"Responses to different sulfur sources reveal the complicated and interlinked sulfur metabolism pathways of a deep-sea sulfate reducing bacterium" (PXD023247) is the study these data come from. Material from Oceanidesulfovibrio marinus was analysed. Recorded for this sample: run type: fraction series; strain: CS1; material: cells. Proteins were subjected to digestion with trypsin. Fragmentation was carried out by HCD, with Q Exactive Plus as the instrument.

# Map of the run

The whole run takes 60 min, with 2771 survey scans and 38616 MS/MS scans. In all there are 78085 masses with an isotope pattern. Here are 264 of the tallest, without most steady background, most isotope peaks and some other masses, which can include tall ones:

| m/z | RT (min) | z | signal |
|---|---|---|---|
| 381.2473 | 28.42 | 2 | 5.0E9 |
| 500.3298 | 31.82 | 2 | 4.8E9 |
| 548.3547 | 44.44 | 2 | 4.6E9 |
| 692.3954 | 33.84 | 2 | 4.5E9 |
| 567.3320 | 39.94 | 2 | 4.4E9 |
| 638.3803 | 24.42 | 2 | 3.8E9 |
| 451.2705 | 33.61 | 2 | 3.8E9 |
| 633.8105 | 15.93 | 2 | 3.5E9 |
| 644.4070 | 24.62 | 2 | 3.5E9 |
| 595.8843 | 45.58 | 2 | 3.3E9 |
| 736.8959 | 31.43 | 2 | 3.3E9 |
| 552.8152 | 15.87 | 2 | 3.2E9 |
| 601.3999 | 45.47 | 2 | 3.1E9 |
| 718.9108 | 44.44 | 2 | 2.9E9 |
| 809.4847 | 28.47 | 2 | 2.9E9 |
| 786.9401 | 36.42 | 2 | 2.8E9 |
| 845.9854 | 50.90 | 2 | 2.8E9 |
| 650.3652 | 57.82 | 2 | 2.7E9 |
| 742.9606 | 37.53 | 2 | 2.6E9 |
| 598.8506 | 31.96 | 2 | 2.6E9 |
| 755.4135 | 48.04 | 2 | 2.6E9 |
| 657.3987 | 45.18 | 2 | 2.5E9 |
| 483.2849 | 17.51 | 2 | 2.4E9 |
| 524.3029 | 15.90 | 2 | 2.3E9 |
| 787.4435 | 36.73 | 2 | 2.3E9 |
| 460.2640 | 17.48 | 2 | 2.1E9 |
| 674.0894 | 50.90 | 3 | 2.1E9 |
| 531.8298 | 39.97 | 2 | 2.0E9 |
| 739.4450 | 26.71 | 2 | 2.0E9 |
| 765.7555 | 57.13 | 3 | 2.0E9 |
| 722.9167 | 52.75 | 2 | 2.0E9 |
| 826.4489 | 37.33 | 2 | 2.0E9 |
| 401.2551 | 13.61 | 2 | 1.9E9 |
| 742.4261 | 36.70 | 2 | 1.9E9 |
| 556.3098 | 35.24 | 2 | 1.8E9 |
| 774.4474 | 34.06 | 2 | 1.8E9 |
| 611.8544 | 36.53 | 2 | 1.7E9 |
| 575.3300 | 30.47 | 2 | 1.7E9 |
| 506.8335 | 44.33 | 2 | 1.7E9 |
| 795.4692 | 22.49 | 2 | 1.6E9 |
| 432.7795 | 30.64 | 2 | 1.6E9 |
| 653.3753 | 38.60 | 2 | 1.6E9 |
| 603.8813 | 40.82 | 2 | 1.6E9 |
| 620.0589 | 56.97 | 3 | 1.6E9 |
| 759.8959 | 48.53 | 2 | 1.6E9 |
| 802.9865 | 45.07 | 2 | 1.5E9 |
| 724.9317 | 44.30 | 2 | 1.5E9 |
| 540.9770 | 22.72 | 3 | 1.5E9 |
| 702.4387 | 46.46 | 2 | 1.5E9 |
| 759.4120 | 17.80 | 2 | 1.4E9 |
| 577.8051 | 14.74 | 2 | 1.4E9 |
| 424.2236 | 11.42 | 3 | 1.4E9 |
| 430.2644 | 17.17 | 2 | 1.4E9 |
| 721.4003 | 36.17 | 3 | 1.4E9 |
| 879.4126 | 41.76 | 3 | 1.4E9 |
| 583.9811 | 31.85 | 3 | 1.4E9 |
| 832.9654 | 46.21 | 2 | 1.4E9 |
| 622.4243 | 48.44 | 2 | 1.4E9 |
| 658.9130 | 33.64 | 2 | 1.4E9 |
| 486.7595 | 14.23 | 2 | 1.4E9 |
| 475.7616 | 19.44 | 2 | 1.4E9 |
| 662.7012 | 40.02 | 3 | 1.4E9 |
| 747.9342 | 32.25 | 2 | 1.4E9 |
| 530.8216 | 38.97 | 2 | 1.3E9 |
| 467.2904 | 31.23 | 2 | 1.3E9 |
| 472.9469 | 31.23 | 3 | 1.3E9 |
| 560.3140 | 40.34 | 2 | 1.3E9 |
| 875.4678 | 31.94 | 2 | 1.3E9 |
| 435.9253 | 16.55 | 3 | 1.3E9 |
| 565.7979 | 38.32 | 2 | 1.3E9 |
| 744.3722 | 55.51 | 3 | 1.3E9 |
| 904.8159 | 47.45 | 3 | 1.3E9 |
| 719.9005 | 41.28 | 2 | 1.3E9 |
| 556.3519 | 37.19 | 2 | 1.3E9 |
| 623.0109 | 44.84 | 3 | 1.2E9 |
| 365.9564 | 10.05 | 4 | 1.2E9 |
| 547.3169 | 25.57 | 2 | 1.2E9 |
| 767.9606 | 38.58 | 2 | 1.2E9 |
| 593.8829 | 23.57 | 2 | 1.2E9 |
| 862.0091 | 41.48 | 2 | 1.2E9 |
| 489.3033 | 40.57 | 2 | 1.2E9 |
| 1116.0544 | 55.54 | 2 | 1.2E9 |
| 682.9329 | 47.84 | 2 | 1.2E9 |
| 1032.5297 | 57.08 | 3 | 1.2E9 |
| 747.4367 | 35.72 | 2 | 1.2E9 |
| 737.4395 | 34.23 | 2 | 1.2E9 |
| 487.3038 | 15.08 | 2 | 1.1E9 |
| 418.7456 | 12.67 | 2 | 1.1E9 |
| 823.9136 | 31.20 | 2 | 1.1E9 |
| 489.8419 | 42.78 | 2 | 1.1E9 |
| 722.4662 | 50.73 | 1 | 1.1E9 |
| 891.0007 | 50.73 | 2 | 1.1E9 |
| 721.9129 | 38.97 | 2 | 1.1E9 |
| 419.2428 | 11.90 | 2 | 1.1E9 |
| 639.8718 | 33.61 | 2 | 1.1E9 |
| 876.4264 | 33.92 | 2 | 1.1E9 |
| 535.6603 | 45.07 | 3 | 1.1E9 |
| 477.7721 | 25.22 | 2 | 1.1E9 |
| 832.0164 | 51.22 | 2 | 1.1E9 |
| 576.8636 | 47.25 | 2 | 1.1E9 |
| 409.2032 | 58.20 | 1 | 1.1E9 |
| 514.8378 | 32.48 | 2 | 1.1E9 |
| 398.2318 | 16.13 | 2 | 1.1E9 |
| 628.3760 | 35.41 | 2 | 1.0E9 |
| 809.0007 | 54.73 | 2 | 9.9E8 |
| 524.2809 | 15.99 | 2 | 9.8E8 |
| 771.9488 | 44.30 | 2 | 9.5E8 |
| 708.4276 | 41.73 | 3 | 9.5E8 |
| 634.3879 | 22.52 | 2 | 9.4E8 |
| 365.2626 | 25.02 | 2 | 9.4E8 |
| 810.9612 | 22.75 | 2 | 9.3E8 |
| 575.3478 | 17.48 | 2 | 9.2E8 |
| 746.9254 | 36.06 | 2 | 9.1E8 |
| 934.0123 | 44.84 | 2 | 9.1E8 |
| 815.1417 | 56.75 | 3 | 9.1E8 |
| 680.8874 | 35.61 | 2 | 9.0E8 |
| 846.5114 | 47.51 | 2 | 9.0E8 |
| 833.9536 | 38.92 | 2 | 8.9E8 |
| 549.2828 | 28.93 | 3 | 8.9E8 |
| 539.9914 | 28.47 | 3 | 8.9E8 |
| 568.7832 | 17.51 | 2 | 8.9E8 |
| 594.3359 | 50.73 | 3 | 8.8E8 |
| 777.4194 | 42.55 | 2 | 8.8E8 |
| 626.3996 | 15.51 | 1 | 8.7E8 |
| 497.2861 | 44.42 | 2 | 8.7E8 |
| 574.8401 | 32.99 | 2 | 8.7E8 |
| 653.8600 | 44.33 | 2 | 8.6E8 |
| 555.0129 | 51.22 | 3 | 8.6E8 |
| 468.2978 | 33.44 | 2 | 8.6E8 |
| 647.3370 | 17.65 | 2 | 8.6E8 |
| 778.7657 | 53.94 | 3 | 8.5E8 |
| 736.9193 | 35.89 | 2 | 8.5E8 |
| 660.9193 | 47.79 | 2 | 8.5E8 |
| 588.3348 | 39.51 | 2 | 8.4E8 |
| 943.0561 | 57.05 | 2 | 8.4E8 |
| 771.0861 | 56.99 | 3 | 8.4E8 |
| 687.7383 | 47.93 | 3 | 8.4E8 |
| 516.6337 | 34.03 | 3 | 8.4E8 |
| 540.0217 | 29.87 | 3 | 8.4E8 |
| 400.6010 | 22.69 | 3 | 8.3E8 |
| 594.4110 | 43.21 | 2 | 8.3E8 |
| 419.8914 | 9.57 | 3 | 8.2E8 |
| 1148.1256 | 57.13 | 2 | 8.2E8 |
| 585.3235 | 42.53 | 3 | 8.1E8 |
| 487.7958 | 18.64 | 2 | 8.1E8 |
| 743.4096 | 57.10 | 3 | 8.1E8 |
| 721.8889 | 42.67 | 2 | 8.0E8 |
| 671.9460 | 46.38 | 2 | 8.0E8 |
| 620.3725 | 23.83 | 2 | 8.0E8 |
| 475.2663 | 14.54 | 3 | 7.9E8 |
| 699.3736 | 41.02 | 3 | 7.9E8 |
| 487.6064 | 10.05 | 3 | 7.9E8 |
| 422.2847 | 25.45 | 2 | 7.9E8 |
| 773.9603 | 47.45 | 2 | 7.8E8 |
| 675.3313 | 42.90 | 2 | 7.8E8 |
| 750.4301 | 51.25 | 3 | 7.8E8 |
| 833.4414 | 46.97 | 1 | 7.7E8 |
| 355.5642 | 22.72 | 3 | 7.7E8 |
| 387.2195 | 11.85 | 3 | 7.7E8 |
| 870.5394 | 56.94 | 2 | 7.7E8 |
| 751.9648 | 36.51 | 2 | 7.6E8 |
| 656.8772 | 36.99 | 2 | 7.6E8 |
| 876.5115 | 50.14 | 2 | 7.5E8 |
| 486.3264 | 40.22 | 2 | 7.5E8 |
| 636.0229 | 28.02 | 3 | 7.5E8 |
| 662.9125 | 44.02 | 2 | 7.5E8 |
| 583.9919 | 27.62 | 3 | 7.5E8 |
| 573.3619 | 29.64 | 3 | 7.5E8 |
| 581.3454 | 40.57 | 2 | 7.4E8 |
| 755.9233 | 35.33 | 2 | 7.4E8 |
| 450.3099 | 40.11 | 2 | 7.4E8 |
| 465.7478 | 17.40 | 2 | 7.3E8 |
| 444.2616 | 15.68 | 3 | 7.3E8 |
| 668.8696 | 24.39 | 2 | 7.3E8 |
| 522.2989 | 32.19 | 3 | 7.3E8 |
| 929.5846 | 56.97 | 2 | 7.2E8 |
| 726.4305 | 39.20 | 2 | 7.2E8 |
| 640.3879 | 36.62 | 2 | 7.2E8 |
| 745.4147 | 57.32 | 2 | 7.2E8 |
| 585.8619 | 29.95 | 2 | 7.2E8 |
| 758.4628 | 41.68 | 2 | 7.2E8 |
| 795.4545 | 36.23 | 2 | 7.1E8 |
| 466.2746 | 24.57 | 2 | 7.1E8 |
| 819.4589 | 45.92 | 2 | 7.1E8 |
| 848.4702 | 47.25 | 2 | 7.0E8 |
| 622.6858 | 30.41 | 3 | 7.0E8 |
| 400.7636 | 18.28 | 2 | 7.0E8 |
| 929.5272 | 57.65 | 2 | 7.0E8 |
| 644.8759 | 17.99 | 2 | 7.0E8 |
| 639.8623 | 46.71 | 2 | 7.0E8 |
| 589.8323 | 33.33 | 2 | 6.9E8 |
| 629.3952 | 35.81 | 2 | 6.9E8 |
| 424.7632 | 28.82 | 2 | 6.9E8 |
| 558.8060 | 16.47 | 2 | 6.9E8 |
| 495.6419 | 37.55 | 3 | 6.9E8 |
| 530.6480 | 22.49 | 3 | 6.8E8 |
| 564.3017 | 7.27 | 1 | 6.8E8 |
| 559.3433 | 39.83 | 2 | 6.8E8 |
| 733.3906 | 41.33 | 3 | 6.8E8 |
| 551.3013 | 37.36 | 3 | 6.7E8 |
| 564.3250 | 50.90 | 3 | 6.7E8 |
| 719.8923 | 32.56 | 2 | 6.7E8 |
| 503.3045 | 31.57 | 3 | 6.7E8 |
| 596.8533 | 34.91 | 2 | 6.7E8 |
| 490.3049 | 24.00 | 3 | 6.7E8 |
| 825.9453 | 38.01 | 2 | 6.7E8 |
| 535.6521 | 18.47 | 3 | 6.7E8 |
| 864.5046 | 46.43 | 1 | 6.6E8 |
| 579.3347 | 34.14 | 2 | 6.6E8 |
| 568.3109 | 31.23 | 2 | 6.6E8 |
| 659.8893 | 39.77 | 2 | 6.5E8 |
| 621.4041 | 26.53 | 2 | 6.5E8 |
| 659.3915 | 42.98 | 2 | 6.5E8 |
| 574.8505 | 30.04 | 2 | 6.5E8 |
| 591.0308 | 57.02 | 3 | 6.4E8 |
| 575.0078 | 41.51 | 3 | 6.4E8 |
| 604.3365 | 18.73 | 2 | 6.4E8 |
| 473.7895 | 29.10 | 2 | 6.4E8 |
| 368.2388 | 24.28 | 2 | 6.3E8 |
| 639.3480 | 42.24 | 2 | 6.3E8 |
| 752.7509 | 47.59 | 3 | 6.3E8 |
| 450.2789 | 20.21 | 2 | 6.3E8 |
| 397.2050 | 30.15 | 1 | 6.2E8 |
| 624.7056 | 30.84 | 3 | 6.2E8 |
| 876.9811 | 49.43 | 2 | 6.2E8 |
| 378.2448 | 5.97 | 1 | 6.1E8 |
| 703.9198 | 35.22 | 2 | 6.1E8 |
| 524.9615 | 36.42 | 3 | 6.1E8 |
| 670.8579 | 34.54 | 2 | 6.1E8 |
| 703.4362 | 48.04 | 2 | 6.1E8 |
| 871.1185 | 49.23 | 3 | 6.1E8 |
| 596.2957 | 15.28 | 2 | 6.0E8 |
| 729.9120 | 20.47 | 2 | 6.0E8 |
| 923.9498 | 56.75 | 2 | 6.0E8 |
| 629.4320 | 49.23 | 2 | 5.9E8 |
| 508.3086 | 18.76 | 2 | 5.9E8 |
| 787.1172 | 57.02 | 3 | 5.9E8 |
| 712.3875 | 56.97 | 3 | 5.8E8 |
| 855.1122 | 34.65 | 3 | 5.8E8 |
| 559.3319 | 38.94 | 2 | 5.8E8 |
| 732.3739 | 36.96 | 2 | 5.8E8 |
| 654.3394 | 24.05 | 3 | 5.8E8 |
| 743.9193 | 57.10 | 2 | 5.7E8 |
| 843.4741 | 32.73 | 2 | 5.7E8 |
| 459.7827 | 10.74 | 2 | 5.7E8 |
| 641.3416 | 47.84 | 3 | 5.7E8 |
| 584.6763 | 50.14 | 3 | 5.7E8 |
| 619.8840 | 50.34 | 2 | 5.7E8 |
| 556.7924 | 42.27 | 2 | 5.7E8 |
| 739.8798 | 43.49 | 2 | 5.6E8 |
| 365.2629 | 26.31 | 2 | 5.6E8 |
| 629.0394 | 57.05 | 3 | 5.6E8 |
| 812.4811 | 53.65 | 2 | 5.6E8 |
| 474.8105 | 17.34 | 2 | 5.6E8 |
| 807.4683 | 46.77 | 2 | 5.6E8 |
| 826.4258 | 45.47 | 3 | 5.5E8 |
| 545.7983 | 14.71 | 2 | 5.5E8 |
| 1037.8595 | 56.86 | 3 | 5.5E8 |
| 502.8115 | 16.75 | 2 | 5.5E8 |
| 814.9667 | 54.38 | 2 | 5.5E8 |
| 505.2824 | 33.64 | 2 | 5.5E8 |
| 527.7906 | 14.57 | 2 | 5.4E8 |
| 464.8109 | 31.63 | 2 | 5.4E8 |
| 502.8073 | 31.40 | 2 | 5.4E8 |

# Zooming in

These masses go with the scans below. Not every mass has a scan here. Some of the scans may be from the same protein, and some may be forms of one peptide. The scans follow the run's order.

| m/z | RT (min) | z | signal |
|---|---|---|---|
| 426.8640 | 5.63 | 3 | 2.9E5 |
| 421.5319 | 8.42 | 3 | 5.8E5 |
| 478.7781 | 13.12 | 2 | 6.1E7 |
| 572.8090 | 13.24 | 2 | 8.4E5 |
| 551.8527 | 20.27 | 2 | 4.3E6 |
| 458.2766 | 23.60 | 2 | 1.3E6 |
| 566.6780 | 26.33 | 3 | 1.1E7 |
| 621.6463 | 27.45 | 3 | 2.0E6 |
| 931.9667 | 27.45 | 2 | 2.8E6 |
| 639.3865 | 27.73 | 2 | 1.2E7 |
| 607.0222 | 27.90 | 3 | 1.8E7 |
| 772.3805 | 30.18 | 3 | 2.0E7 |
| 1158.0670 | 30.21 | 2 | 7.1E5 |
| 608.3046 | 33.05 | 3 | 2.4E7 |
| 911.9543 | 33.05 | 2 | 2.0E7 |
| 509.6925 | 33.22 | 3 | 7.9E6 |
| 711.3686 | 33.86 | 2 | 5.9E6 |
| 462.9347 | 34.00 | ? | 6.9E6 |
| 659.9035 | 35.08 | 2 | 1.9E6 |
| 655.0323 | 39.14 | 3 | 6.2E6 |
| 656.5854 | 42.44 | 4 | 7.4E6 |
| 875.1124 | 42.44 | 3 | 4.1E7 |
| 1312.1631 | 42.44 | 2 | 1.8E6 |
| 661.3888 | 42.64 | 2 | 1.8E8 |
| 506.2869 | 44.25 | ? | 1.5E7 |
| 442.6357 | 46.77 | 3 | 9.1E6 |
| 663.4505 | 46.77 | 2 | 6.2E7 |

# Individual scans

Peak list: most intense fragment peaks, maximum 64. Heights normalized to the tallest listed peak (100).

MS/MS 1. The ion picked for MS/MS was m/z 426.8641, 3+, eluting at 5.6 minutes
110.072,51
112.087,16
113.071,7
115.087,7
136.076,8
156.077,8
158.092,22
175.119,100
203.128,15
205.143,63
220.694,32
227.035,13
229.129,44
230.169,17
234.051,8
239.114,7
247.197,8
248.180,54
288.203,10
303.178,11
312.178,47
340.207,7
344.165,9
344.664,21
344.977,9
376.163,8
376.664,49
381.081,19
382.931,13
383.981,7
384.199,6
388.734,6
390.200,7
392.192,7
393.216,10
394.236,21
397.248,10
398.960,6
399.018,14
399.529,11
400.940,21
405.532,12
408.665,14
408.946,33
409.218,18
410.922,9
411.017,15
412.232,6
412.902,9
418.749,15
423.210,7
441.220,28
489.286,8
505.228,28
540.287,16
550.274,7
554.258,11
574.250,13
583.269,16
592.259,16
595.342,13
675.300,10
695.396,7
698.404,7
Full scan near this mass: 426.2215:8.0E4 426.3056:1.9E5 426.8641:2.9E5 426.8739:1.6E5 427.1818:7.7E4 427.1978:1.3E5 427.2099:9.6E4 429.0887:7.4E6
Likeliest peptide: [TMT6plex]-C[Carbamidomethyl]DSM[Oxidation]VEHR (high)
Protein: Leucine--tRNA ligase (leuS, A0ABX6NDF9)
Peak assignments: 110.072 -> H immonium | 112.087 -> R-NH3 immonium | 158.092 -> y1-NH3 | 175.119 -> y1 | 230.169 -> tag ion | 312.178 -> y2 | 344.165 -> y5++ | 390.200 -> b1 | 405.532 -> p-CH4SO+++ | 423.210 -> y3-H2O | 441.220 -> y3 | 505.228 -> b2 | 540.287 -> y4 | 574.250 -> b3-H2O | 592.259 -> b3 | 675.300 -> b4-CH4SO

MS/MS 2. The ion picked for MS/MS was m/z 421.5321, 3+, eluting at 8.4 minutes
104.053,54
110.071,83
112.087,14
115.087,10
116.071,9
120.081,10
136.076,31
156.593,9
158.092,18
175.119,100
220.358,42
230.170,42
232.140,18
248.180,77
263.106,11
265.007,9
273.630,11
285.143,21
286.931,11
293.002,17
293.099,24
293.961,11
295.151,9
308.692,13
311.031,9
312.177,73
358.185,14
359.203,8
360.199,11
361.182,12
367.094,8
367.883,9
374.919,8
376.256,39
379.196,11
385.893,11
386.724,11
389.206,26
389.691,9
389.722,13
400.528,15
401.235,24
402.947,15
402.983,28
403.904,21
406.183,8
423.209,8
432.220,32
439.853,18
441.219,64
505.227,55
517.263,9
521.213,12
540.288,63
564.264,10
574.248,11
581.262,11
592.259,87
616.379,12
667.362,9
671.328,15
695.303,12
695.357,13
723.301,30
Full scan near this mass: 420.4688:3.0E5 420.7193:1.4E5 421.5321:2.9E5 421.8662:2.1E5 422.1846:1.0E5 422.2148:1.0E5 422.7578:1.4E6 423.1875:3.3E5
Relative to scan 1, the neutral mass is about 16.00 Da lighter. Shared peaks include scan 1's b2, b3, y1, y2, y3 and y4.
Likeliest peptide: [TMT6plex]-C[Carbamidomethyl]DSMVEHR (high)
Protein: Leucine--tRNA ligase (leuS, A0ABX6NDF9)
Peak assignments: 104.053 -> M immonium | 110.071 -> H immonium | 112.087 -> R-NH3 immonium | 156.593 -> y2++ | 158.092 -> y1-NH3 | 175.119 -> y1 | 230.170 -> tag ion | 295.151 -> y2-NH3 | 312.177 -> y2 | 423.209 -> y3-H2O | 441.219 -> y3 | 505.227 -> b2 | 540.288 -> y4 | 564.264 -> a3 | 574.248 -> b3-H2O | 592.259 -> b3 | 671.328 -> y5 | 695.303 -> a4 | 723.301 -> b4

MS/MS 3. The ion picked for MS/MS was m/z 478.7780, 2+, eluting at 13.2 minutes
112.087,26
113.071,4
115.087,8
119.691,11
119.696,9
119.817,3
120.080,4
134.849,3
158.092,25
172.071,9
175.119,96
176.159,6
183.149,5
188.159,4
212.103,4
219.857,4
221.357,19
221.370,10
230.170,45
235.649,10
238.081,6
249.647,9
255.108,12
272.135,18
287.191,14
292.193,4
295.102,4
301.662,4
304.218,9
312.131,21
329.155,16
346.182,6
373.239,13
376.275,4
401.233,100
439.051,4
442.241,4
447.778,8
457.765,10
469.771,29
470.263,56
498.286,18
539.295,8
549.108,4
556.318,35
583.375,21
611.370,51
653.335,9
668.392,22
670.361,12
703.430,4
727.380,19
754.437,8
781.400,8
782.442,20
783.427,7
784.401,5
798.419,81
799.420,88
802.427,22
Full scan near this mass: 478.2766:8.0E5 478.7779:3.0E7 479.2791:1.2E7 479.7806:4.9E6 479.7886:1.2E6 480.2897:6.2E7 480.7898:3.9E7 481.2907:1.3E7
Likeliest peptide: [TMT6plex]-GNPLGNR (high)
Protein: Dinitrogenase iron-molybdenum cofactor biosynthesis domain-containing protein (DQK91_17265, A0A6P1ZC22)
Peak assignments: 112.087 -> R-NH3 immonium | 158.092 -> y1-NH3 | 172.071 -> int(GN) | 175.119 -> y1 | 212.103 -> int(NP) | 230.170 -> tag ion | 272.135 -> y2-NH3 | 287.191 -> b1 | 329.155 -> y3-NH3 | 346.182 -> y3 | 373.239 -> a2 | 401.233 -> b2 | 442.241 -> y4-NH3 | 469.771 -> p-H2O++ | 470.263 -> p-NH3++ | 498.286 -> b3 | 539.295 -> y5-NH3 | 556.318 -> y5 | 583.375 -> a4 | 611.370 -> b4 | 653.335 -> y6-NH3 | 668.392 -> b5 | 670.361 -> y6 | 754.437 -> a6 | 782.442 -> b6

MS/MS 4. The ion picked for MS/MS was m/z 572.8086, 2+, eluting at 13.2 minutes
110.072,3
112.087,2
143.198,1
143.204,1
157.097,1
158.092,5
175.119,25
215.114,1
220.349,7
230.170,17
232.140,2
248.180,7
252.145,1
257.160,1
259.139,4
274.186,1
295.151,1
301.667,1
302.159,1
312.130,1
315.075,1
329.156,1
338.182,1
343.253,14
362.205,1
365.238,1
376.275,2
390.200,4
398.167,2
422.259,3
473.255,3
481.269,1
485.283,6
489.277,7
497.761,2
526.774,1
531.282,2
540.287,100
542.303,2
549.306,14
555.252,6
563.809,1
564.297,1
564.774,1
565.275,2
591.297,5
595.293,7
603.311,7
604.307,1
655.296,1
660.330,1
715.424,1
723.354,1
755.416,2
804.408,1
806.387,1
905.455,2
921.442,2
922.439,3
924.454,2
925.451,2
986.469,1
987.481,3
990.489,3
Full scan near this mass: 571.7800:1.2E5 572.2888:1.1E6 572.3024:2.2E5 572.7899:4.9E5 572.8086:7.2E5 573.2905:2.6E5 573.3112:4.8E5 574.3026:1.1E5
Likeliest peptide: [TMT6plex]-C[Carbamidomethyl]VNPVNGR (high)
Protein: Leucine--tRNA ligase (leuS, A0ABX6NDF9)
Peak assignments: 112.087 -> R-NH3 immonium | 158.092 -> y1-NH3 | 175.119 -> y1 | 215.114 -> y2-NH3 | 230.170 -> tag ion | 232.140 -> y2 | 329.156 -> y3-NH3 | 362.205 -> a1 | 390.200 -> b1 | 542.303 -> y5 | 564.297 -> p-NH3++ | 603.311 -> b3 | 755.416 -> y7

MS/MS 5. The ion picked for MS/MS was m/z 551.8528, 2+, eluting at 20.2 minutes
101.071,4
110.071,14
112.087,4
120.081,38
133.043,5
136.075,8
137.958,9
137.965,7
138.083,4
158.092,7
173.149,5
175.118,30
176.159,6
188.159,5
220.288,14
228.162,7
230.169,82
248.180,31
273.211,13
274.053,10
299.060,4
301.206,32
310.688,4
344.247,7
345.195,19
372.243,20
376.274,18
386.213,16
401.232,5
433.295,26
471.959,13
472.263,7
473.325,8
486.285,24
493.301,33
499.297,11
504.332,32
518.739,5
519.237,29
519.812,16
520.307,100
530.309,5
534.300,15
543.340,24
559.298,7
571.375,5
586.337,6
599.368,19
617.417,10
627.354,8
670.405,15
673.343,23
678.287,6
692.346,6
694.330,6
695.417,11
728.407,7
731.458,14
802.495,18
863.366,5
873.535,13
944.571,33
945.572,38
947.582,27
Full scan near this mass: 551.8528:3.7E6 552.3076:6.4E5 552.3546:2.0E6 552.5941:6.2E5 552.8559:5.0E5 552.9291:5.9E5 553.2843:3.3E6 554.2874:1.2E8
Likeliest peptide: [TMT6plex]-AANLAGK[TMT6plex] (high)
Protein: tRNA (adenine(58)-N(1))-methyltransferase TrmI (DQK91_10115, A0A6P1ZGX2)
Peak assignments: 230.169 -> tag ion | 273.211 -> a1 | 301.206 -> b1 | 344.247 -> a2 | 372.243 -> b2 | 376.274 -> y1 | 433.295 -> y2 | 486.285 -> b3 | 504.332 -> y3 | 543.340 -> p-NH3++ | 571.375 -> a4 | 599.368 -> b4 | 617.417 -> y4 | 670.405 -> b5 | 731.458 -> y5 | 802.495 -> y6

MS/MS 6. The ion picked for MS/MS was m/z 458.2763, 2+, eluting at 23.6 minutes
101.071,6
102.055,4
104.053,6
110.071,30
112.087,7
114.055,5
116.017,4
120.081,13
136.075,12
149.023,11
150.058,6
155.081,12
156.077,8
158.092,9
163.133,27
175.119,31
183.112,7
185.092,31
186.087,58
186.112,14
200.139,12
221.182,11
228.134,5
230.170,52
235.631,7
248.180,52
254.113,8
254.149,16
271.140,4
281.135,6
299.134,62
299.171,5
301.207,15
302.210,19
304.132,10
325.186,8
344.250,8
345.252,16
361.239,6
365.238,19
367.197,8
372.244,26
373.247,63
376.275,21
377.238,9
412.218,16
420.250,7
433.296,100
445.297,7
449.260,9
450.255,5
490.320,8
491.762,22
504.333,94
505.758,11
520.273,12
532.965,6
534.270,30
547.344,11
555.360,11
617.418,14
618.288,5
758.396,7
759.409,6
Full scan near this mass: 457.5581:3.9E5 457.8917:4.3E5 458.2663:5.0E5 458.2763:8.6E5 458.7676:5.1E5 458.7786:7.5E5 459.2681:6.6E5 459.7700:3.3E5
Against scan 5, the neutral mass is about 187.15 Da lighter. Shared peaks include that scan's y1, y2, y3 and y4. Moved by the same mass: that scan's b1 to 114.055, b2 to 185.092, b3 to 299.134, b4 to 412.218.
Likeliest peptide: [Acetyl]-AANLAGK[TMT6plex] (high)
Protein: tRNA (adenine(58)-N(1))-methyltransferase TrmI (DQK91_10115, A0A6P1ZGX2)
Peak assignments: 114.055 -> b1 | 185.092 -> b2 | 230.170 -> tag ion | 271.140 -> a3 | 299.134 -> b3 | 299.171 -> int(ANL) | 376.275 -> y1 | 412.218 -> b4 | 433.296 -> y2 | 504.333 -> y3 | 617.418 -> y4

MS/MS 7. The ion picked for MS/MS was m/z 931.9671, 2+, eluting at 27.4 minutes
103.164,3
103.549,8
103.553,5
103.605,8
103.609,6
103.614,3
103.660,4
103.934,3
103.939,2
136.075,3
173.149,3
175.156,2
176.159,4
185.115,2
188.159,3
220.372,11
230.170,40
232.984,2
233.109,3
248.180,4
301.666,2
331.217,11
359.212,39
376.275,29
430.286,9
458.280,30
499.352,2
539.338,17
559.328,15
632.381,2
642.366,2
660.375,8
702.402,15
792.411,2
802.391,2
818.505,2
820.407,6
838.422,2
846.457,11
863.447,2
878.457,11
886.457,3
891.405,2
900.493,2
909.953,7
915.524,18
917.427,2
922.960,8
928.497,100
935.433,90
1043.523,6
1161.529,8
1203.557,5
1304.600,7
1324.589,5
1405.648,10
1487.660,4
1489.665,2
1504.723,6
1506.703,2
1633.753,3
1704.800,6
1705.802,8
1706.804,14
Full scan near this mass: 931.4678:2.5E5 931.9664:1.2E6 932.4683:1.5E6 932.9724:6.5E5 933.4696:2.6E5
Likeliest peptide: [TMT6plex]-EVTTC[Carbamidomethyl]DPEYYK[TMT6plex] (high)
Protein: Leucine--tRNA ligase (leuS, A0ABX6NDF9)
Peak assignments: 136.075 -> Y immonium | 230.170 -> tag ion | 331.217 -> a1 | 359.212 -> b1 | 376.275 -> y1 | 430.286 -> a2 | 458.280 -> b2 | 539.338 -> y2 | 559.328 -> b3 | 632.381 -> a4 | 642.366 -> b4-H2O | 660.375 -> b4 | 702.402 -> y3 | 792.411 -> a5 | 802.391 -> b5-H2O | 820.407 -> b5 | 917.427 -> b6-H2O | 922.960 -> p-H2O++ | 928.497 -> y5 | 935.433 -> b6 | 1043.523 -> y6 | 1161.529 -> b8 | 1203.557 -> y7 | 1304.600 -> y8 | 1324.589 -> b9 | 1405.648 -> y9 | 1487.660 -> b10 | 1504.723 -> y10

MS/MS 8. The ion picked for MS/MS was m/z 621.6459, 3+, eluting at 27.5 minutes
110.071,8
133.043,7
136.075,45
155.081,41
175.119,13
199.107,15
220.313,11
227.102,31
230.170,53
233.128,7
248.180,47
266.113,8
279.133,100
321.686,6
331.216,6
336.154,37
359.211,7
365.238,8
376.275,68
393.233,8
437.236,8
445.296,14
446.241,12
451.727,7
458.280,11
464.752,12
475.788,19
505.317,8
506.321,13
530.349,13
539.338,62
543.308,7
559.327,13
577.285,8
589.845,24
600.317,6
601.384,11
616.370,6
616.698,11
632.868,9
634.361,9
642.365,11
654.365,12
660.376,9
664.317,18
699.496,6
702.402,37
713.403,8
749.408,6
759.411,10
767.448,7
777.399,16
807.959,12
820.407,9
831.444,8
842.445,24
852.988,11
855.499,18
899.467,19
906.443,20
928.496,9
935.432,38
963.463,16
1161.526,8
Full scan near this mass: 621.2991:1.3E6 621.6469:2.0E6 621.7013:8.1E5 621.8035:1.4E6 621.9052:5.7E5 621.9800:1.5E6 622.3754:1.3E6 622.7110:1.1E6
The same neutral mass as scan 7, at another charge and at about the same time. Shared peaks include that scan's b4, b5, b6, b8, y1, y2, y3 and y5.
Likeliest peptide: [TMT6plex]-EVTTC[Carbamidomethyl]DPEYYK[TMT6plex] (high)
Protein: Leucine--tRNA ligase (leuS, A0ABX6NDF9)
Peak assignments: 133.043 -> C(cam) immonium | 136.075 -> Y immonium | 230.170 -> tag ion | 331.216 -> a1 | 359.211 -> b1 | 376.275 -> y1 | 458.280 -> b2 | 464.752 -> y5++ | 539.338 -> y2 | 559.327 -> b3 | 642.365 -> b4-H2O | 660.376 -> b4 | 702.402 -> y3 | 820.407 -> b5 | 831.444 -> y4 | 928.496 -> y5 | 935.432 -> b6 | 1161.526 -> b8

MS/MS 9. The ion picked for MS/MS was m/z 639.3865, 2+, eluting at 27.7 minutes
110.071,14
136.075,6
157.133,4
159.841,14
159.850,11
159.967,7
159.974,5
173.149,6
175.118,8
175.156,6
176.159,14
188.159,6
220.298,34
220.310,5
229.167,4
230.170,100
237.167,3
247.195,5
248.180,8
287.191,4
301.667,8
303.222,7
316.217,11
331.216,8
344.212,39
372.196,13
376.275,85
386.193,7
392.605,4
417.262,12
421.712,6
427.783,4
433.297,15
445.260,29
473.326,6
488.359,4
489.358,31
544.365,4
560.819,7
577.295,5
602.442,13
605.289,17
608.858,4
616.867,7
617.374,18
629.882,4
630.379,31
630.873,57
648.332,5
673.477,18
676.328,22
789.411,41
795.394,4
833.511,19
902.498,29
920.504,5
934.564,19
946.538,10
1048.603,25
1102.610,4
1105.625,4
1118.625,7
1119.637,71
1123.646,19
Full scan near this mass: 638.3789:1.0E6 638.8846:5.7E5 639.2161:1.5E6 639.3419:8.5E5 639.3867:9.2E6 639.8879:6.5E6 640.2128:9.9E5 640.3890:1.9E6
Likeliest peptide: [TMT6plex]-NTC[Carbamidomethyl]ALIK[TMT6plex] (high)
Protein: 2-hydroxyacyl-CoA dehydratase (E8L03_12075, A0ABX6NHC8)
Peak assignments: 230.170 -> tag ion | 316.217 -> a1 | 344.212 -> b1 | 376.275 -> y1 | 417.262 -> y5++ | 445.260 -> b2 | 489.358 -> y2 | 577.295 -> a3 | 602.442 -> y3 | 605.289 -> b3 | 630.379 -> p-H2O++ | 630.873 -> p-NH3++ | 648.332 -> a4 | 673.477 -> y4 | 676.328 -> b4 | 789.411 -> b5 | 833.511 -> y5 | 902.498 -> b6 | 934.564 -> y6

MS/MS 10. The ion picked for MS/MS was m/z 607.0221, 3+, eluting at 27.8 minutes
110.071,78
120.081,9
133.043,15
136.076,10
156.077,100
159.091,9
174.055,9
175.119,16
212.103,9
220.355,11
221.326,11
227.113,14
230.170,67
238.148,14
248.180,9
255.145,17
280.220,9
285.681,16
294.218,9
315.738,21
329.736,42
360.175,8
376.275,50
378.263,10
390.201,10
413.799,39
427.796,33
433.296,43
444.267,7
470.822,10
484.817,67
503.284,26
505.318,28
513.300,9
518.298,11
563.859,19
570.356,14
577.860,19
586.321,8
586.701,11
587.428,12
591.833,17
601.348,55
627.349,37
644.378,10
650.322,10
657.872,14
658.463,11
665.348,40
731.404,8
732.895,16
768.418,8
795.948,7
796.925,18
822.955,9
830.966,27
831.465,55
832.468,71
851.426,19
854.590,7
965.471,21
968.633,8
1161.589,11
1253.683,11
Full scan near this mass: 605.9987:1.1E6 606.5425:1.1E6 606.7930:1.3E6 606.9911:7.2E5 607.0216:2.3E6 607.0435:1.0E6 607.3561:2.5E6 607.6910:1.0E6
Likeliest peptide: [TMT6plex]-K[TMT6plex]APVNWC[Carbamidomethyl]EK[TMT6plex] (high)
Protein: Leucine--tRNA ligase (leuS, A0ABX6NDF9)
Peak assignments: 133.043 -> C(cam) immonium | 159.091 -> W immonium | 230.170 -> tag ion | 294.218 -> b1++ | 329.736 -> b2++ | 376.275 -> y1 | 378.263 -> b3++ | 427.796 -> b4++ | 484.817 -> b5++ | 505.318 -> y2 | 577.860 -> b6++ | 587.428 -> b1 | 601.348 -> p-NH3+++ | 657.872 -> b7++ | 658.463 -> b2 | 665.348 -> y3 | 851.426 -> y4 | 854.590 -> b4 | 965.471 -> y5 | 968.633 -> b5 | 1161.589 -> y7

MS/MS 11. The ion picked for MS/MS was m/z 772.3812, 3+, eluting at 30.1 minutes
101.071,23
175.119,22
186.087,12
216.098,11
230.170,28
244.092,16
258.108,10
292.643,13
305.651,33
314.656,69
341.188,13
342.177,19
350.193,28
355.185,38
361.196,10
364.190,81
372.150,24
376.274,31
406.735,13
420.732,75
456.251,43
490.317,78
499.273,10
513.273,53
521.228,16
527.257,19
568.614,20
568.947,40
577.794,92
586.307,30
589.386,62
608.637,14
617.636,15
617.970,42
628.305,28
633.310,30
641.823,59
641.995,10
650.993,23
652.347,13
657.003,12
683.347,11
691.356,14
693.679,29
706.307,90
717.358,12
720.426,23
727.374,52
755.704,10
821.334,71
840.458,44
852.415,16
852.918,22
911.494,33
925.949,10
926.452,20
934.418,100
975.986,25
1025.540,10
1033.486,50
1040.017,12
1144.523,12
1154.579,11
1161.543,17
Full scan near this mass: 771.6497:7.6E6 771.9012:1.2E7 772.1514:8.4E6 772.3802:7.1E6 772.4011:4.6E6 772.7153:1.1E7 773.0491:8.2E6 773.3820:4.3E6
Likeliest peptide: [TMT6plex]-C[Carbamidomethyl]HTVLANEQVIDGQC[Carbamidomethyl]WR (high)
Protein: Leucine--tRNA ligase (leuS, A0ABX6NDF9)
Peak assignments: 101.071 -> Q immonium | 175.119 -> y1 | 186.087 -> int(AN) | 216.098 -> int(NE-CO) | 230.170 -> tag ion | 244.092 -> int(NE) | 258.108 -> int(EQ) | 305.651 -> b3-H2O++ | 314.656 -> b3++ | 355.185 -> b4-H2O++ | 361.196 -> y2 | 364.190 -> b4++ | 372.150 -> int(NEQ) | 420.732 -> b5++ | 456.251 -> b6++ | 513.273 -> b7++ | 521.228 -> y3 | 527.257 -> b2 | 577.794 -> b8++ | 628.305 -> b3 | 633.310 -> b9-NH3++ | 641.823 -> b9++ | 691.356 -> b10++ | 706.307 -> y5 | 727.374 -> b4 | 821.334 -> y6 | 840.458 -> b5 | 911.494 -> b6 | 934.418 -> y7 | 1025.540 -> b7 | 1033.486 -> y8 | 1144.523 -> y9-NH3 | 1154.579 -> b8 | 1161.543 -> y9

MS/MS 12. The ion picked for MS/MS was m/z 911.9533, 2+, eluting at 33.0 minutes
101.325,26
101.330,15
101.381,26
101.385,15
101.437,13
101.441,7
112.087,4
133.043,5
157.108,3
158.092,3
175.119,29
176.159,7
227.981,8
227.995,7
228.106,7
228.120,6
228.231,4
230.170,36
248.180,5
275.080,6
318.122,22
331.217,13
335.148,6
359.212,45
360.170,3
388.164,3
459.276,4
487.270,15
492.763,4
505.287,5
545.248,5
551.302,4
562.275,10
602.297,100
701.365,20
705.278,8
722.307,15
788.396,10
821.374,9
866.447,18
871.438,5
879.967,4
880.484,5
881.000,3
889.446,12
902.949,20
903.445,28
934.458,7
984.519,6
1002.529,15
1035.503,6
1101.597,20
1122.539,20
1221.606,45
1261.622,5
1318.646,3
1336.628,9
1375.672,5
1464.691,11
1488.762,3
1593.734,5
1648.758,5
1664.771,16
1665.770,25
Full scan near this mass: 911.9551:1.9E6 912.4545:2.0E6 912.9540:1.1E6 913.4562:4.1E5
Likeliest peptide: [TMT6plex]-EQDVSTLVC[Carbamidomethyl]GGIC[Carbamidomethyl]R (high)
Protein: Dinitrogenase iron-molybdenum cofactor biosynthesis domain-containing protein (DQK91_17265, A0A6P1ZC22)
Peak assignments: 112.087 -> R-NH3 immonium | 133.043 -> C(cam) immonium | 157.108 -> y1-H2O | 158.092 -> y1-NH3 | 175.119 -> y1 | 230.170 -> tag ion | 275.080 -> int(C[Carbamidomethyl]GG) | 318.122 -> y2-NH3 | 331.217 -> a1 | 335.148 -> y2 | 359.212 -> b1 | 388.164 -> int(C[Carbamidomethyl]GGI) | 459.276 -> a2 | 487.270 -> b2 | 545.248 -> y5-NH3 | 562.275 -> y5 | 602.297 -> b3 | 701.365 -> b4 | 705.278 -> y6-NH3 | 722.307 -> y6 | 788.396 -> b5 | 821.374 -> y7 | 871.438 -> b6-H2O | 889.446 -> b6 | 902.949 -> p-H2O++ | 903.445 -> p-NH3++ | 934.458 -> y8 | 984.519 -> b7-H2O | 1002.529 -> b7 | 1035.503 -> y9 | 1101.597 -> b8 | 1122.539 -> y10 | 1221.606 -> y11 | 1261.622 -> b9 | 1318.646 -> b10 | 1336.628 -> y12 | 1375.672 -> b11 | 1464.691 -> y13 | 1488.762 -> b12

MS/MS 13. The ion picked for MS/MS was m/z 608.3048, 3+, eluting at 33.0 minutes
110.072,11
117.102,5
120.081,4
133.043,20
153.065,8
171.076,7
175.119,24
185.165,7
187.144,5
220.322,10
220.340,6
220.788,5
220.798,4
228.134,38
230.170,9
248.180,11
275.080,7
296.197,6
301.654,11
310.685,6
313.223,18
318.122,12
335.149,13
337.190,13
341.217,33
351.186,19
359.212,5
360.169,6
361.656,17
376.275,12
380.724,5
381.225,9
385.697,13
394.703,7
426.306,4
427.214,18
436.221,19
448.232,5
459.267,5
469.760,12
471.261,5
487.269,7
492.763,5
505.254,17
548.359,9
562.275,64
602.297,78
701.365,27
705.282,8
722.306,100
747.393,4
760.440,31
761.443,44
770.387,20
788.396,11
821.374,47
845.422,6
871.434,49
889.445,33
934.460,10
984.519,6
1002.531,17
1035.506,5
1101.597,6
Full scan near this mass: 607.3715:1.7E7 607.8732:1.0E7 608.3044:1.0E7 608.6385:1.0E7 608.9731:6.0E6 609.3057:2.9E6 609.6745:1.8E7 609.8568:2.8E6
Same neutral mass as scan 12, in a different charge state and at about the same time. The peaks in common include scan 12's b8, y1, y2, y5, y6, y7, y8 and y9.
Likeliest peptide: [TMT6plex]-EQDVSTLVC[Carbamidomethyl]GGIC[Carbamidomethyl]R (high)
Protein: Dinitrogenase iron-molybdenum cofactor biosynthesis domain-containing protein (DQK91_17265, A0A6P1ZC22)
Peak assignments: 133.043 -> C(cam) immonium | 175.119 -> y1 | 228.134 -> int(GGI) | 230.170 -> tag ion | 275.080 -> int(C[Carbamidomethyl]GG) | 318.122 -> y2-NH3 | 335.149 -> y2 | 359.212 -> b1 | 361.656 -> y6++ | 448.232 -> y3 | 487.269 -> b2 | 505.254 -> y4 | 562.275 -> y5 | 602.297 -> b3 | 701.365 -> b4 | 705.282 -> y6-NH3 | 722.306 -> y6 | 770.387 -> b5-H2O | 788.396 -> b5 | 821.374 -> y7 | 871.434 -> b6-H2O | 889.445 -> b6 | 934.460 -> y8 | 984.519 -> b7-H2O | 1002.531 -> b7 | 1035.506 -> y9 | 1101.597 -> b8

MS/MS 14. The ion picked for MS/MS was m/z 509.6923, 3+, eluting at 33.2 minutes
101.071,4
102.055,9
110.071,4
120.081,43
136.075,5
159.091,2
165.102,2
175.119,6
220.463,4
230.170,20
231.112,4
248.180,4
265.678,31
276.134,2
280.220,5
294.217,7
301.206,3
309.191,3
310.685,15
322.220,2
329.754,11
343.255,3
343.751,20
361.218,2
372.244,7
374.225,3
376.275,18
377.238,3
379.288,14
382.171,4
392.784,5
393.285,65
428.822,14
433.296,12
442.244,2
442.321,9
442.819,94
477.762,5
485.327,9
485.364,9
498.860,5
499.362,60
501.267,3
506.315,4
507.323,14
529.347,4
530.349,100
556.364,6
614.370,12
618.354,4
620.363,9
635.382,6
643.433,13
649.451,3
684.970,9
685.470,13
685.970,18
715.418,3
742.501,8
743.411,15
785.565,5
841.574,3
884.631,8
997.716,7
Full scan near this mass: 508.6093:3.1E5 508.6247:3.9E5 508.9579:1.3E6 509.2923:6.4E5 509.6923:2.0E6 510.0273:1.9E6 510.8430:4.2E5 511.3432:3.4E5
Likeliest peptide: [TMT6plex]-K[TMT6plex]VVVIPGK[TMT6plex] (high)
Protein: Leucine--tRNA ligase (leuS, A0ABX6NDF9)
Peak assignments: 230.170 -> tag ion | 265.678 -> y3++ | 294.217 -> b1++ | 322.220 -> y4++ | 343.751 -> b2++ | 376.275 -> y1 | 393.285 -> b3++ | 433.296 -> y2 | 442.819 -> b4++ | 499.362 -> b5++ | 530.349 -> y3 | 643.433 -> y4 | 742.501 -> y5 | 785.565 -> b3 | 841.574 -> y6 | 884.631 -> b4 | 997.716 -> b5

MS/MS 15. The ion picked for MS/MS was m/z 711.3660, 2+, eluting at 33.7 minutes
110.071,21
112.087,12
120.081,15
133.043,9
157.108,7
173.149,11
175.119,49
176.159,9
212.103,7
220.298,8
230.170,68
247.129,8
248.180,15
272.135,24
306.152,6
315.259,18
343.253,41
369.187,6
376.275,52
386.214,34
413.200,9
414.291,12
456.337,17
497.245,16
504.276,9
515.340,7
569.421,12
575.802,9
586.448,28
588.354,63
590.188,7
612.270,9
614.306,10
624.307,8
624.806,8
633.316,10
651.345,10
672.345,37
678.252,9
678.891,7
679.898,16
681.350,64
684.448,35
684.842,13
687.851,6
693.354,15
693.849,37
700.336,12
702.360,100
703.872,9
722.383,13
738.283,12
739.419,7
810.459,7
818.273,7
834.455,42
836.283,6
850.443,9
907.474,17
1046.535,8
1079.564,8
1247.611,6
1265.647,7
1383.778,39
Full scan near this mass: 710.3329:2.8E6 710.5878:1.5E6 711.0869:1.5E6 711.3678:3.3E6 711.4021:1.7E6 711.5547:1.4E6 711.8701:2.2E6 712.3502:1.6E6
Likeliest peptide: unidentified
Seems to contain ions of: [TMT6plex]-IATGFDPDK[TMT6plex] (2+, m/z 711.40): 376.275 -> y1 | 414.291 -> b2 | 515.340 -> b3 | 588.354 -> y3 | 834.455 -> b6 | 907.474 -> y6 | 1046.535 -> b8 | 1079.564 -> y8

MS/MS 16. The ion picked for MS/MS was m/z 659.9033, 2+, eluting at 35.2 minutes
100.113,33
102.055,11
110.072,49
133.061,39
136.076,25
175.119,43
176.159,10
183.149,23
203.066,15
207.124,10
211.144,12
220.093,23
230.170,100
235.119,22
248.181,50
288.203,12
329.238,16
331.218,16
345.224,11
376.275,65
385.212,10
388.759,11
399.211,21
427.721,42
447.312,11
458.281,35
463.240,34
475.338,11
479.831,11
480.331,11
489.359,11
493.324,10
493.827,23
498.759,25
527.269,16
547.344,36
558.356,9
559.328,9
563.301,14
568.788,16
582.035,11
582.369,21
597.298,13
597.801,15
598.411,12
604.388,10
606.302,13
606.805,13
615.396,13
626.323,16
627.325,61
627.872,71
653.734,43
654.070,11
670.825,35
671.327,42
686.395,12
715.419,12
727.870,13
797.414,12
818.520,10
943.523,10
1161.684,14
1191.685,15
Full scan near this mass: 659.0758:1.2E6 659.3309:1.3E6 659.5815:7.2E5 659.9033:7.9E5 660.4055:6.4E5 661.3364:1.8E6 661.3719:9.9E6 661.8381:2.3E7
Likeliest peptide: [TMT6plex]-TIGVDDIK[TMT6plex] (fairly high)
Protein: 2-hydroxyacyl-CoA dehydratase (E8L03_12075, A0ABX6NHC8)
Peak assignments: 230.170 -> tag ion | 331.218 -> b1 | 376.275 -> y1 | 489.359 -> y2 | 604.388 -> y3 | 715.419 -> b5 | 943.523 -> b7

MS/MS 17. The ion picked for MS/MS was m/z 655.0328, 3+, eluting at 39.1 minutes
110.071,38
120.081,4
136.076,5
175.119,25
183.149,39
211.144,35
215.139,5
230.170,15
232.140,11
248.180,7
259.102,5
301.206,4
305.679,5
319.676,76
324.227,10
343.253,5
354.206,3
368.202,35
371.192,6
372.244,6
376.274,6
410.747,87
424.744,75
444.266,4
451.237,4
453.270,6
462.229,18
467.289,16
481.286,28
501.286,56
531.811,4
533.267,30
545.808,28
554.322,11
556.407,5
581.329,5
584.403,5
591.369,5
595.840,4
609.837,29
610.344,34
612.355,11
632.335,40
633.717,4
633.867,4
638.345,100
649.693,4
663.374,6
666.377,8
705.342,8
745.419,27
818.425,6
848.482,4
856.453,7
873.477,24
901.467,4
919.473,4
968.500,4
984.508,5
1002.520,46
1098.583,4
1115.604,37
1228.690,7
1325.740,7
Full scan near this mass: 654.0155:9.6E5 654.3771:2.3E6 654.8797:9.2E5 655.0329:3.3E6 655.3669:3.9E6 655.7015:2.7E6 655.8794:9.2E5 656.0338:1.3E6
Likeliest peptide: [TMT6plex]-AAEHPLIEQLVAGTER (high)
Protein: Leucine--tRNA ligase (leuS, A0ABX6NDF9)
Peak assignments: 110.071 -> H immonium | 175.119 -> y1 | 183.149 -> int(PL-CO) | 211.144 -> int(PL) | 230.170 -> tag ion | 301.206 -> b1 | 319.676 -> b4++ | 324.227 -> int(PLI) | 368.202 -> b5++ | 371.192 -> int(IEQ) | 372.244 -> b2 | 424.744 -> b6++ | 453.270 -> int(PLIE) | 462.229 -> y4 | 481.286 -> b7++ | 501.286 -> b3 | 533.267 -> y5 | 545.808 -> b8++ | 581.329 -> int(PLIEQ) | 609.837 -> b9++ | 632.335 -> y6 | 638.345 -> b4 | 663.374 -> y12++ | 666.377 -> b10++ | 745.419 -> y7 | 848.482 -> b6 | 856.453 -> y8-NH3 | 873.477 -> y8 | 984.508 -> y9-H2O | 1002.520 -> y9 | 1098.583 -> y10-NH3 | 1115.604 -> y10 | 1228.690 -> y11 | 1325.740 -> y12

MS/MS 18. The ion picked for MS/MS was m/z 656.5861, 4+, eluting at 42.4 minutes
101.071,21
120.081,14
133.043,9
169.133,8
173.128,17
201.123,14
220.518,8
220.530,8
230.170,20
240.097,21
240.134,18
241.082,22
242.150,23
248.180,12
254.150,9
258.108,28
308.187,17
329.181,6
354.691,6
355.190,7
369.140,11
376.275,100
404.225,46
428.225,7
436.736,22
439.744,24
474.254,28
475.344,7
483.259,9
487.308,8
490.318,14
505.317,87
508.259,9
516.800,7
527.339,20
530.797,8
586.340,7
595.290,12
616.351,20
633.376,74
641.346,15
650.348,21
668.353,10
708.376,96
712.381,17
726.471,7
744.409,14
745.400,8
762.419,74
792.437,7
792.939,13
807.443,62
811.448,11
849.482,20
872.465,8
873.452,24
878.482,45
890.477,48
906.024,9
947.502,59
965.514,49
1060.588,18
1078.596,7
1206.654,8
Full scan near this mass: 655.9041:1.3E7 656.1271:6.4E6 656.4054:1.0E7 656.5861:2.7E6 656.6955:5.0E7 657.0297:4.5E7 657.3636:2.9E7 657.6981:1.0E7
Likeliest peptide: [TMT6plex]-SPLPEDETFTTAVC[Carbamidomethyl]PVC[Carbamidomethyl]GGK[TMT6plex] (low)
Protein: Leucine--tRNA ligase (leuS, A0ABX6NDF9), if the peptide is right
Peak assignments: 120.081 -> F immonium | 133.043 -> C(cam) immonium | 230.170 -> tag ion | 376.275 -> y1 | 490.318 -> y3 | 527.339 -> b3 | 650.348 -> y4
Probable second peptide in the scan: [TMT6plex]-YDSLVASLQEQEK[TMT6plex] (3+, m/z 656.70): 505.317 -> y2 | 508.259 -> b2 | 595.290 -> b3 | 633.376 -> y3 | 708.376 -> b4 | 762.419 -> y4 | 807.443 -> b5 | 878.482 -> b6 | 890.477 -> y5 | 965.514 -> b7 | 1078.596 -> b8 | 1206.654 -> b9

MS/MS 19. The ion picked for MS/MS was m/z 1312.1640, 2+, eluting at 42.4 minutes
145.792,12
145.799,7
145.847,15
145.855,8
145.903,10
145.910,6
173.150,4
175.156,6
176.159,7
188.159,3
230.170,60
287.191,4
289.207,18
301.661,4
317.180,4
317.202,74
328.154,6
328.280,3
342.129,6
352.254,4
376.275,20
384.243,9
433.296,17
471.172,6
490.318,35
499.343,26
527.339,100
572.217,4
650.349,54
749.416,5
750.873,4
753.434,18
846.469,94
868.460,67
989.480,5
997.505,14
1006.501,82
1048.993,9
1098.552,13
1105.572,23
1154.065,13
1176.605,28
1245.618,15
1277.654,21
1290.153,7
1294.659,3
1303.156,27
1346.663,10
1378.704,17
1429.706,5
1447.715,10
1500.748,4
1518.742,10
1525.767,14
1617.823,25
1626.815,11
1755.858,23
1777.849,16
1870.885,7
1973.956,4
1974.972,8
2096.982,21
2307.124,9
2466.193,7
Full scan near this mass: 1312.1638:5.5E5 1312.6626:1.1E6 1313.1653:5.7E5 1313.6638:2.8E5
Likeliest peptide: [TMT6plex]-SPLPEDETFTTAVC[Carbamidomethyl]PVC[Carbamidomethyl]GGK[TMT6plex] (high)
Protein: Leucine--tRNA ligase (leuS, A0ABX6NDF9)
Peak assignments: 230.170 -> tag ion | 289.207 -> a1 | 317.202 -> b1 | 342.129 -> int(PED) | 376.275 -> y1 | 433.296 -> y2 | 471.172 -> int(PEDE) | 490.318 -> y3 | 499.343 -> a3 | 527.339 -> b3 | 572.217 -> int(PEDET) | 650.349 -> y4 | 749.416 -> y5 | 753.434 -> b5 | 846.469 -> y6 | 868.460 -> b6 | 989.480 -> y7-NH3 | 997.505 -> b7 | 1006.501 -> y7 | 1048.993 -> y17++ | 1098.552 -> b8 | 1105.572 -> y8 | 1154.065 -> y19++ | 1176.605 -> y9 | 1245.618 -> b9 | 1277.654 -> y10 | 1303.156 -> p-H2O++ | 1346.663 -> b10 | 1378.704 -> y11 | 1429.706 -> b11-H2O | 1447.715 -> b11 | 1500.748 -> b12-H2O | 1518.742 -> b12 | 1525.767 -> y12 | 1617.823 -> b13 | 1626.815 -> y13 | 1755.858 -> y14 | 1777.849 -> b14 | 1870.885 -> y15 | 1973.956 -> b16 | 1974.972 -> b16 13C | 2096.982 -> y17 | 2307.124 -> y19

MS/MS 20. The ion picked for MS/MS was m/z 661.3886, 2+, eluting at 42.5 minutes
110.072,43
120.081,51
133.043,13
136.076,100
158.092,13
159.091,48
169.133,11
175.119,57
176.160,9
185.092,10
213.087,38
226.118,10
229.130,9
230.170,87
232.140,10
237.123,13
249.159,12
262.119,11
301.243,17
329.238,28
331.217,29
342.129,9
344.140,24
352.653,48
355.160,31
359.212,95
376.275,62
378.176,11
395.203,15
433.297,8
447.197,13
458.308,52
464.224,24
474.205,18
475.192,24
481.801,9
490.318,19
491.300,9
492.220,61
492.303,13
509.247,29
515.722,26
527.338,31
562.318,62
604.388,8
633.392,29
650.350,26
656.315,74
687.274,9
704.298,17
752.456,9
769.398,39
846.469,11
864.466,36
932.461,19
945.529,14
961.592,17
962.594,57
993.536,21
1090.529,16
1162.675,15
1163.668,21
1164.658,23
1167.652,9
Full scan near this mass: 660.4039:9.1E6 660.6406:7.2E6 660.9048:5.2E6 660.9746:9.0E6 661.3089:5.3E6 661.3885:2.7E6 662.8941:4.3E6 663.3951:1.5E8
Likeliest peptide: [TMT6plex]-VYSIGDVLAR (fairly high)
Protein: Leucine--tRNA ligase (leuS, A0ABX6NDF9)
Peak assignments: 136.076 -> Y immonium | 158.092 -> y1-NH3 | 175.119 -> y1 | 229.130 -> y2-NH3 | 230.170 -> tag ion | 301.243 -> a1 | 329.238 -> b1 | 458.308 -> y4 | 492.303 -> b2 | 864.466 -> b6 | 945.529 -> b7-H2O | 993.536 -> y9

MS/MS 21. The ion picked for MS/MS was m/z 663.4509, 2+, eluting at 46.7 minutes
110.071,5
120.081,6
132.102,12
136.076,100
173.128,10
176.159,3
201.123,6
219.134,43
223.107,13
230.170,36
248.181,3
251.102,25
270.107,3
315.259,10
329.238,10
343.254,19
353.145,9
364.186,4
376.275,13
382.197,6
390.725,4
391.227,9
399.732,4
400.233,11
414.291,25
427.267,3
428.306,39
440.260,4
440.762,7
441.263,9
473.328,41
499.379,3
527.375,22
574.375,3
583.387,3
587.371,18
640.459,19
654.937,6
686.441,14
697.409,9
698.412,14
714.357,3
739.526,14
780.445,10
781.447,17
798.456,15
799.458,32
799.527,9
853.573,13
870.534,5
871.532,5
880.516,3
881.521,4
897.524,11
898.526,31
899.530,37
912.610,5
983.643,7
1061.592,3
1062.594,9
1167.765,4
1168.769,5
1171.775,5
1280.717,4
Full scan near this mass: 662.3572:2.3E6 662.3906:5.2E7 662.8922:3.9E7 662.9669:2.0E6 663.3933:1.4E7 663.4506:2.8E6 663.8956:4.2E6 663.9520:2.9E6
Likeliest peptide: [TMT6plex]-LAILVNPK[TMT6plex] (high)
Protein: tRNA (adenine(58)-N(1))-methyltransferase TrmI (DQK91_10115, A0A6P1ZGX2)
Peak assignments: 230.170 -> tag ion | 315.259 -> a1 | 343.254 -> b1 | 376.275 -> y1 | 414.291 -> b2 | 473.328 -> y2 | 499.379 -> a3 | 527.375 -> b3 | 587.371 -> y3 | 640.459 -> b4 | 654.937 -> p-NH3++ | 686.441 -> y4 | 739.526 -> b5 | 799.527 -> y5 | 853.573 -> b6 | 912.610 -> y6 | 983.643 -> y7

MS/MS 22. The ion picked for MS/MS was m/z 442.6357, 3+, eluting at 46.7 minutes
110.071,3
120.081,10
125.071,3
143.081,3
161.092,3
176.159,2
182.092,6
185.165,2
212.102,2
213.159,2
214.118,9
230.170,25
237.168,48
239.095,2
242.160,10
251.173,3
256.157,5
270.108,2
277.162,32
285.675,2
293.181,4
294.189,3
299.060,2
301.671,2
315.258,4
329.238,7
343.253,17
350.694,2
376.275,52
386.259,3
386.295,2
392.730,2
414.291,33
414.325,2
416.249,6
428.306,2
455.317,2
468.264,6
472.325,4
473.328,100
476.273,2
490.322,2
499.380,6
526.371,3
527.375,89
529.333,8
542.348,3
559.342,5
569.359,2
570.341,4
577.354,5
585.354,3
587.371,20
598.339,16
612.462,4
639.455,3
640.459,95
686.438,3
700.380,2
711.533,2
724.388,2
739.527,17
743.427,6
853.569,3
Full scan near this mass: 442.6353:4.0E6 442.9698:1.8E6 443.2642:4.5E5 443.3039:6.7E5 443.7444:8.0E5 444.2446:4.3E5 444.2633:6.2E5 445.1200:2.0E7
The same neutral mass as scan 21, at another charge and at about the same time. Recurring here: scan 21's b3, b4, b5, b6, y1, y2, y3 and y4.
Likeliest peptide: [TMT6plex]-LAILVNPK[TMT6plex] (high)
Protein: tRNA (adenine(58)-N(1))-methyltransferase TrmI (DQK91_10115, A0A6P1ZGX2)
Peak assignments: 185.165 -> int(LV-CO) | 212.102 -> int(NP) | 213.159 -> int(LV) | 214.118 -> int(VN) | 230.170 -> tag ion | 237.168 -> y2++ | 285.675 -> y3-NH3++ | 294.189 -> y3++ | 315.258 -> a1 | 343.253 -> b1 | 376.275 -> y1 | 386.295 -> a2 | 414.291 -> b2 | 455.317 -> y2-H2O | 473.328 -> y2 | 499.380 -> a3 | 527.375 -> b3 | 569.359 -> y3-H2O | 570.341 -> y3-NH3 | 587.371 -> y3 | 612.462 -> a4 | 640.459 -> b4 | 686.438 -> y4 | 711.533 -> a5 | 739.527 -> b5 | 853.569 -> b6

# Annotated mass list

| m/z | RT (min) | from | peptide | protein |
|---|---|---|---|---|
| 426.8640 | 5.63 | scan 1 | [TMT6plex]-C[Carbamidomethyl]DSM[Oxidation]VEHR | leuS |
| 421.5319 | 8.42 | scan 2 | [TMT6plex]-C[Carbamidomethyl]DSMVEHR | leuS |
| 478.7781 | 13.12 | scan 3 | [TMT6plex]-GNPLGNR | Dinitrogenase iron-molybdenum cofactor biosynthesis domain-containing protein (A0A6P1ZC22) |
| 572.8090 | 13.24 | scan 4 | [TMT6plex]-C[Carbamidomethyl]VNPVNGR | leuS |
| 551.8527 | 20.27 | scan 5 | [TMT6plex]-AANLAGK[TMT6plex] | tRNA (adenine(58)-N(1))-methyltransferase TrmI (A0A6P1ZGX2) |
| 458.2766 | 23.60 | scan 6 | [Acetyl]-AANLAGK[TMT6plex] | tRNA (adenine(58)-N(1))-methyltransferase TrmI (A0A6P1ZGX2) |
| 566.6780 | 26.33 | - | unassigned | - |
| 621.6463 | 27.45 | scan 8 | [TMT6plex]-EVTTC[Carbamidomethyl]DPEYYK[TMT6plex] | leuS |
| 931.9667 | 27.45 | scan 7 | [TMT6plex]-EVTTC[Carbamidomethyl]DPEYYK[TMT6plex] | leuS |
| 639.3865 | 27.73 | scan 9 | [TMT6plex]-NTC[Carbamidomethyl]ALIK[TMT6plex] | 2-hydroxyacyl-CoA dehydratase (A0ABX6NHC8) |
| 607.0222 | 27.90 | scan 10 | [TMT6plex]-K[TMT6plex]APVNWC[Carbamidomethyl]EK[TMT6plex] | leuS |
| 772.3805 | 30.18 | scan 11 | [TMT6plex]-C[Carbamidomethyl]HTVLANEQVIDGQC[Carbamidomethyl]WR | leuS |
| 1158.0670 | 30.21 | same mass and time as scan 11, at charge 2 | [TMT6plex]-C[Carbamidomethyl]HTVLANEQVIDGQC[Carbamidomethyl]WR | leuS |
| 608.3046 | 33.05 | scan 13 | [TMT6plex]-EQDVSTLVC[Carbamidomethyl]GGIC[Carbamidomethyl]R | Dinitrogenase iron-molybdenum cofactor biosynthesis domain-containing protein (A0A6P1ZC22) |
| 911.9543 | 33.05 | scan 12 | [TMT6plex]-EQDVSTLVC[Carbamidomethyl]GGIC[Carbamidomethyl]R | Dinitrogenase iron-molybdenum cofactor biosynthesis domain-containing protein (A0A6P1ZC22) |
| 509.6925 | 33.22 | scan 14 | [TMT6plex]-K[TMT6plex]VVVIPGK[TMT6plex] | leuS |
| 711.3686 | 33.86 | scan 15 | unassigned | - |
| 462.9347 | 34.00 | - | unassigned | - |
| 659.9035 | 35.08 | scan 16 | [TMT6plex]-TIGVDDIK[TMT6plex] | 2-hydroxyacyl-CoA dehydratase (A0ABX6NHC8) |
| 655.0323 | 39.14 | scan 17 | [TMT6plex]-AAEHPLIEQLVAGTER | leuS |
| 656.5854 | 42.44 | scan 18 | [TMT6plex]-SPLPEDETFTTAVC[Carbamidomethyl]PVC[Carbamidomethyl]GGK[TMT6plex] (uncertain) | leuS, if the peptide is right |
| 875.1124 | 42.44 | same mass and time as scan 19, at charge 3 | [TMT6plex]-SPLPEDETFTTAVC[Carbamidomethyl]PVC[Carbamidomethyl]GGK[TMT6plex] | leuS |
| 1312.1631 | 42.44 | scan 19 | [TMT6plex]-SPLPEDETFTTAVC[Carbamidomethyl]PVC[Carbamidomethyl]GGK[TMT6plex] | leuS |
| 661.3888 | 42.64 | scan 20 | [TMT6plex]-VYSIGDVLAR | leuS |
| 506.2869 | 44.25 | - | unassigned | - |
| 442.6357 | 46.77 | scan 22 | [TMT6plex]-LAILVNPK[TMT6plex] | tRNA (adenine(58)-N(1))-methyltransferase TrmI (A0A6P1ZGX2) |
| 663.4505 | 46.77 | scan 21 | [TMT6plex]-LAILVNPK[TMT6plex] | tRNA (adenine(58)-N(1))-methyltransferase TrmI (A0A6P1ZGX2) |

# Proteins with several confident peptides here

- Scans 1, 2, 4, 7, 8, 10, 11, 14, 17, 19 and 20: 9 peptides of Leucine--tRNA ligase (leuS, A0ABX6NDF9). These scans cover residues 54-63, 123-133, 152-185, 263-278, 313-320, 471-490 and 822-829 of its 836 residues. Scan 18 may belong here too.
- Scans 3, 12 and 13: 2 peptides of Dinitrogenase iron-molybdenum cofactor biosynthesis domain-containing protein (DQK91_17265, A0A6P1ZC22). These scans cover residues 57-70 and 144-150 of its 177 residues.
- Scans 5, 6, 21 and 22: 2 peptides of tRNA (adenine(58)-N(1))-methyltransferase TrmI (DQK91_10115, A0A6P1ZGX2). These scans cover residues 2-16 of its 312 residues.
- Scans 9 and 16: 2 peptides of 2-hydroxyacyl-CoA dehydratase (E8L03_12075, A0ABX6NHC8). These scans cover residues 114-120 and 197-204 of its 430 residues.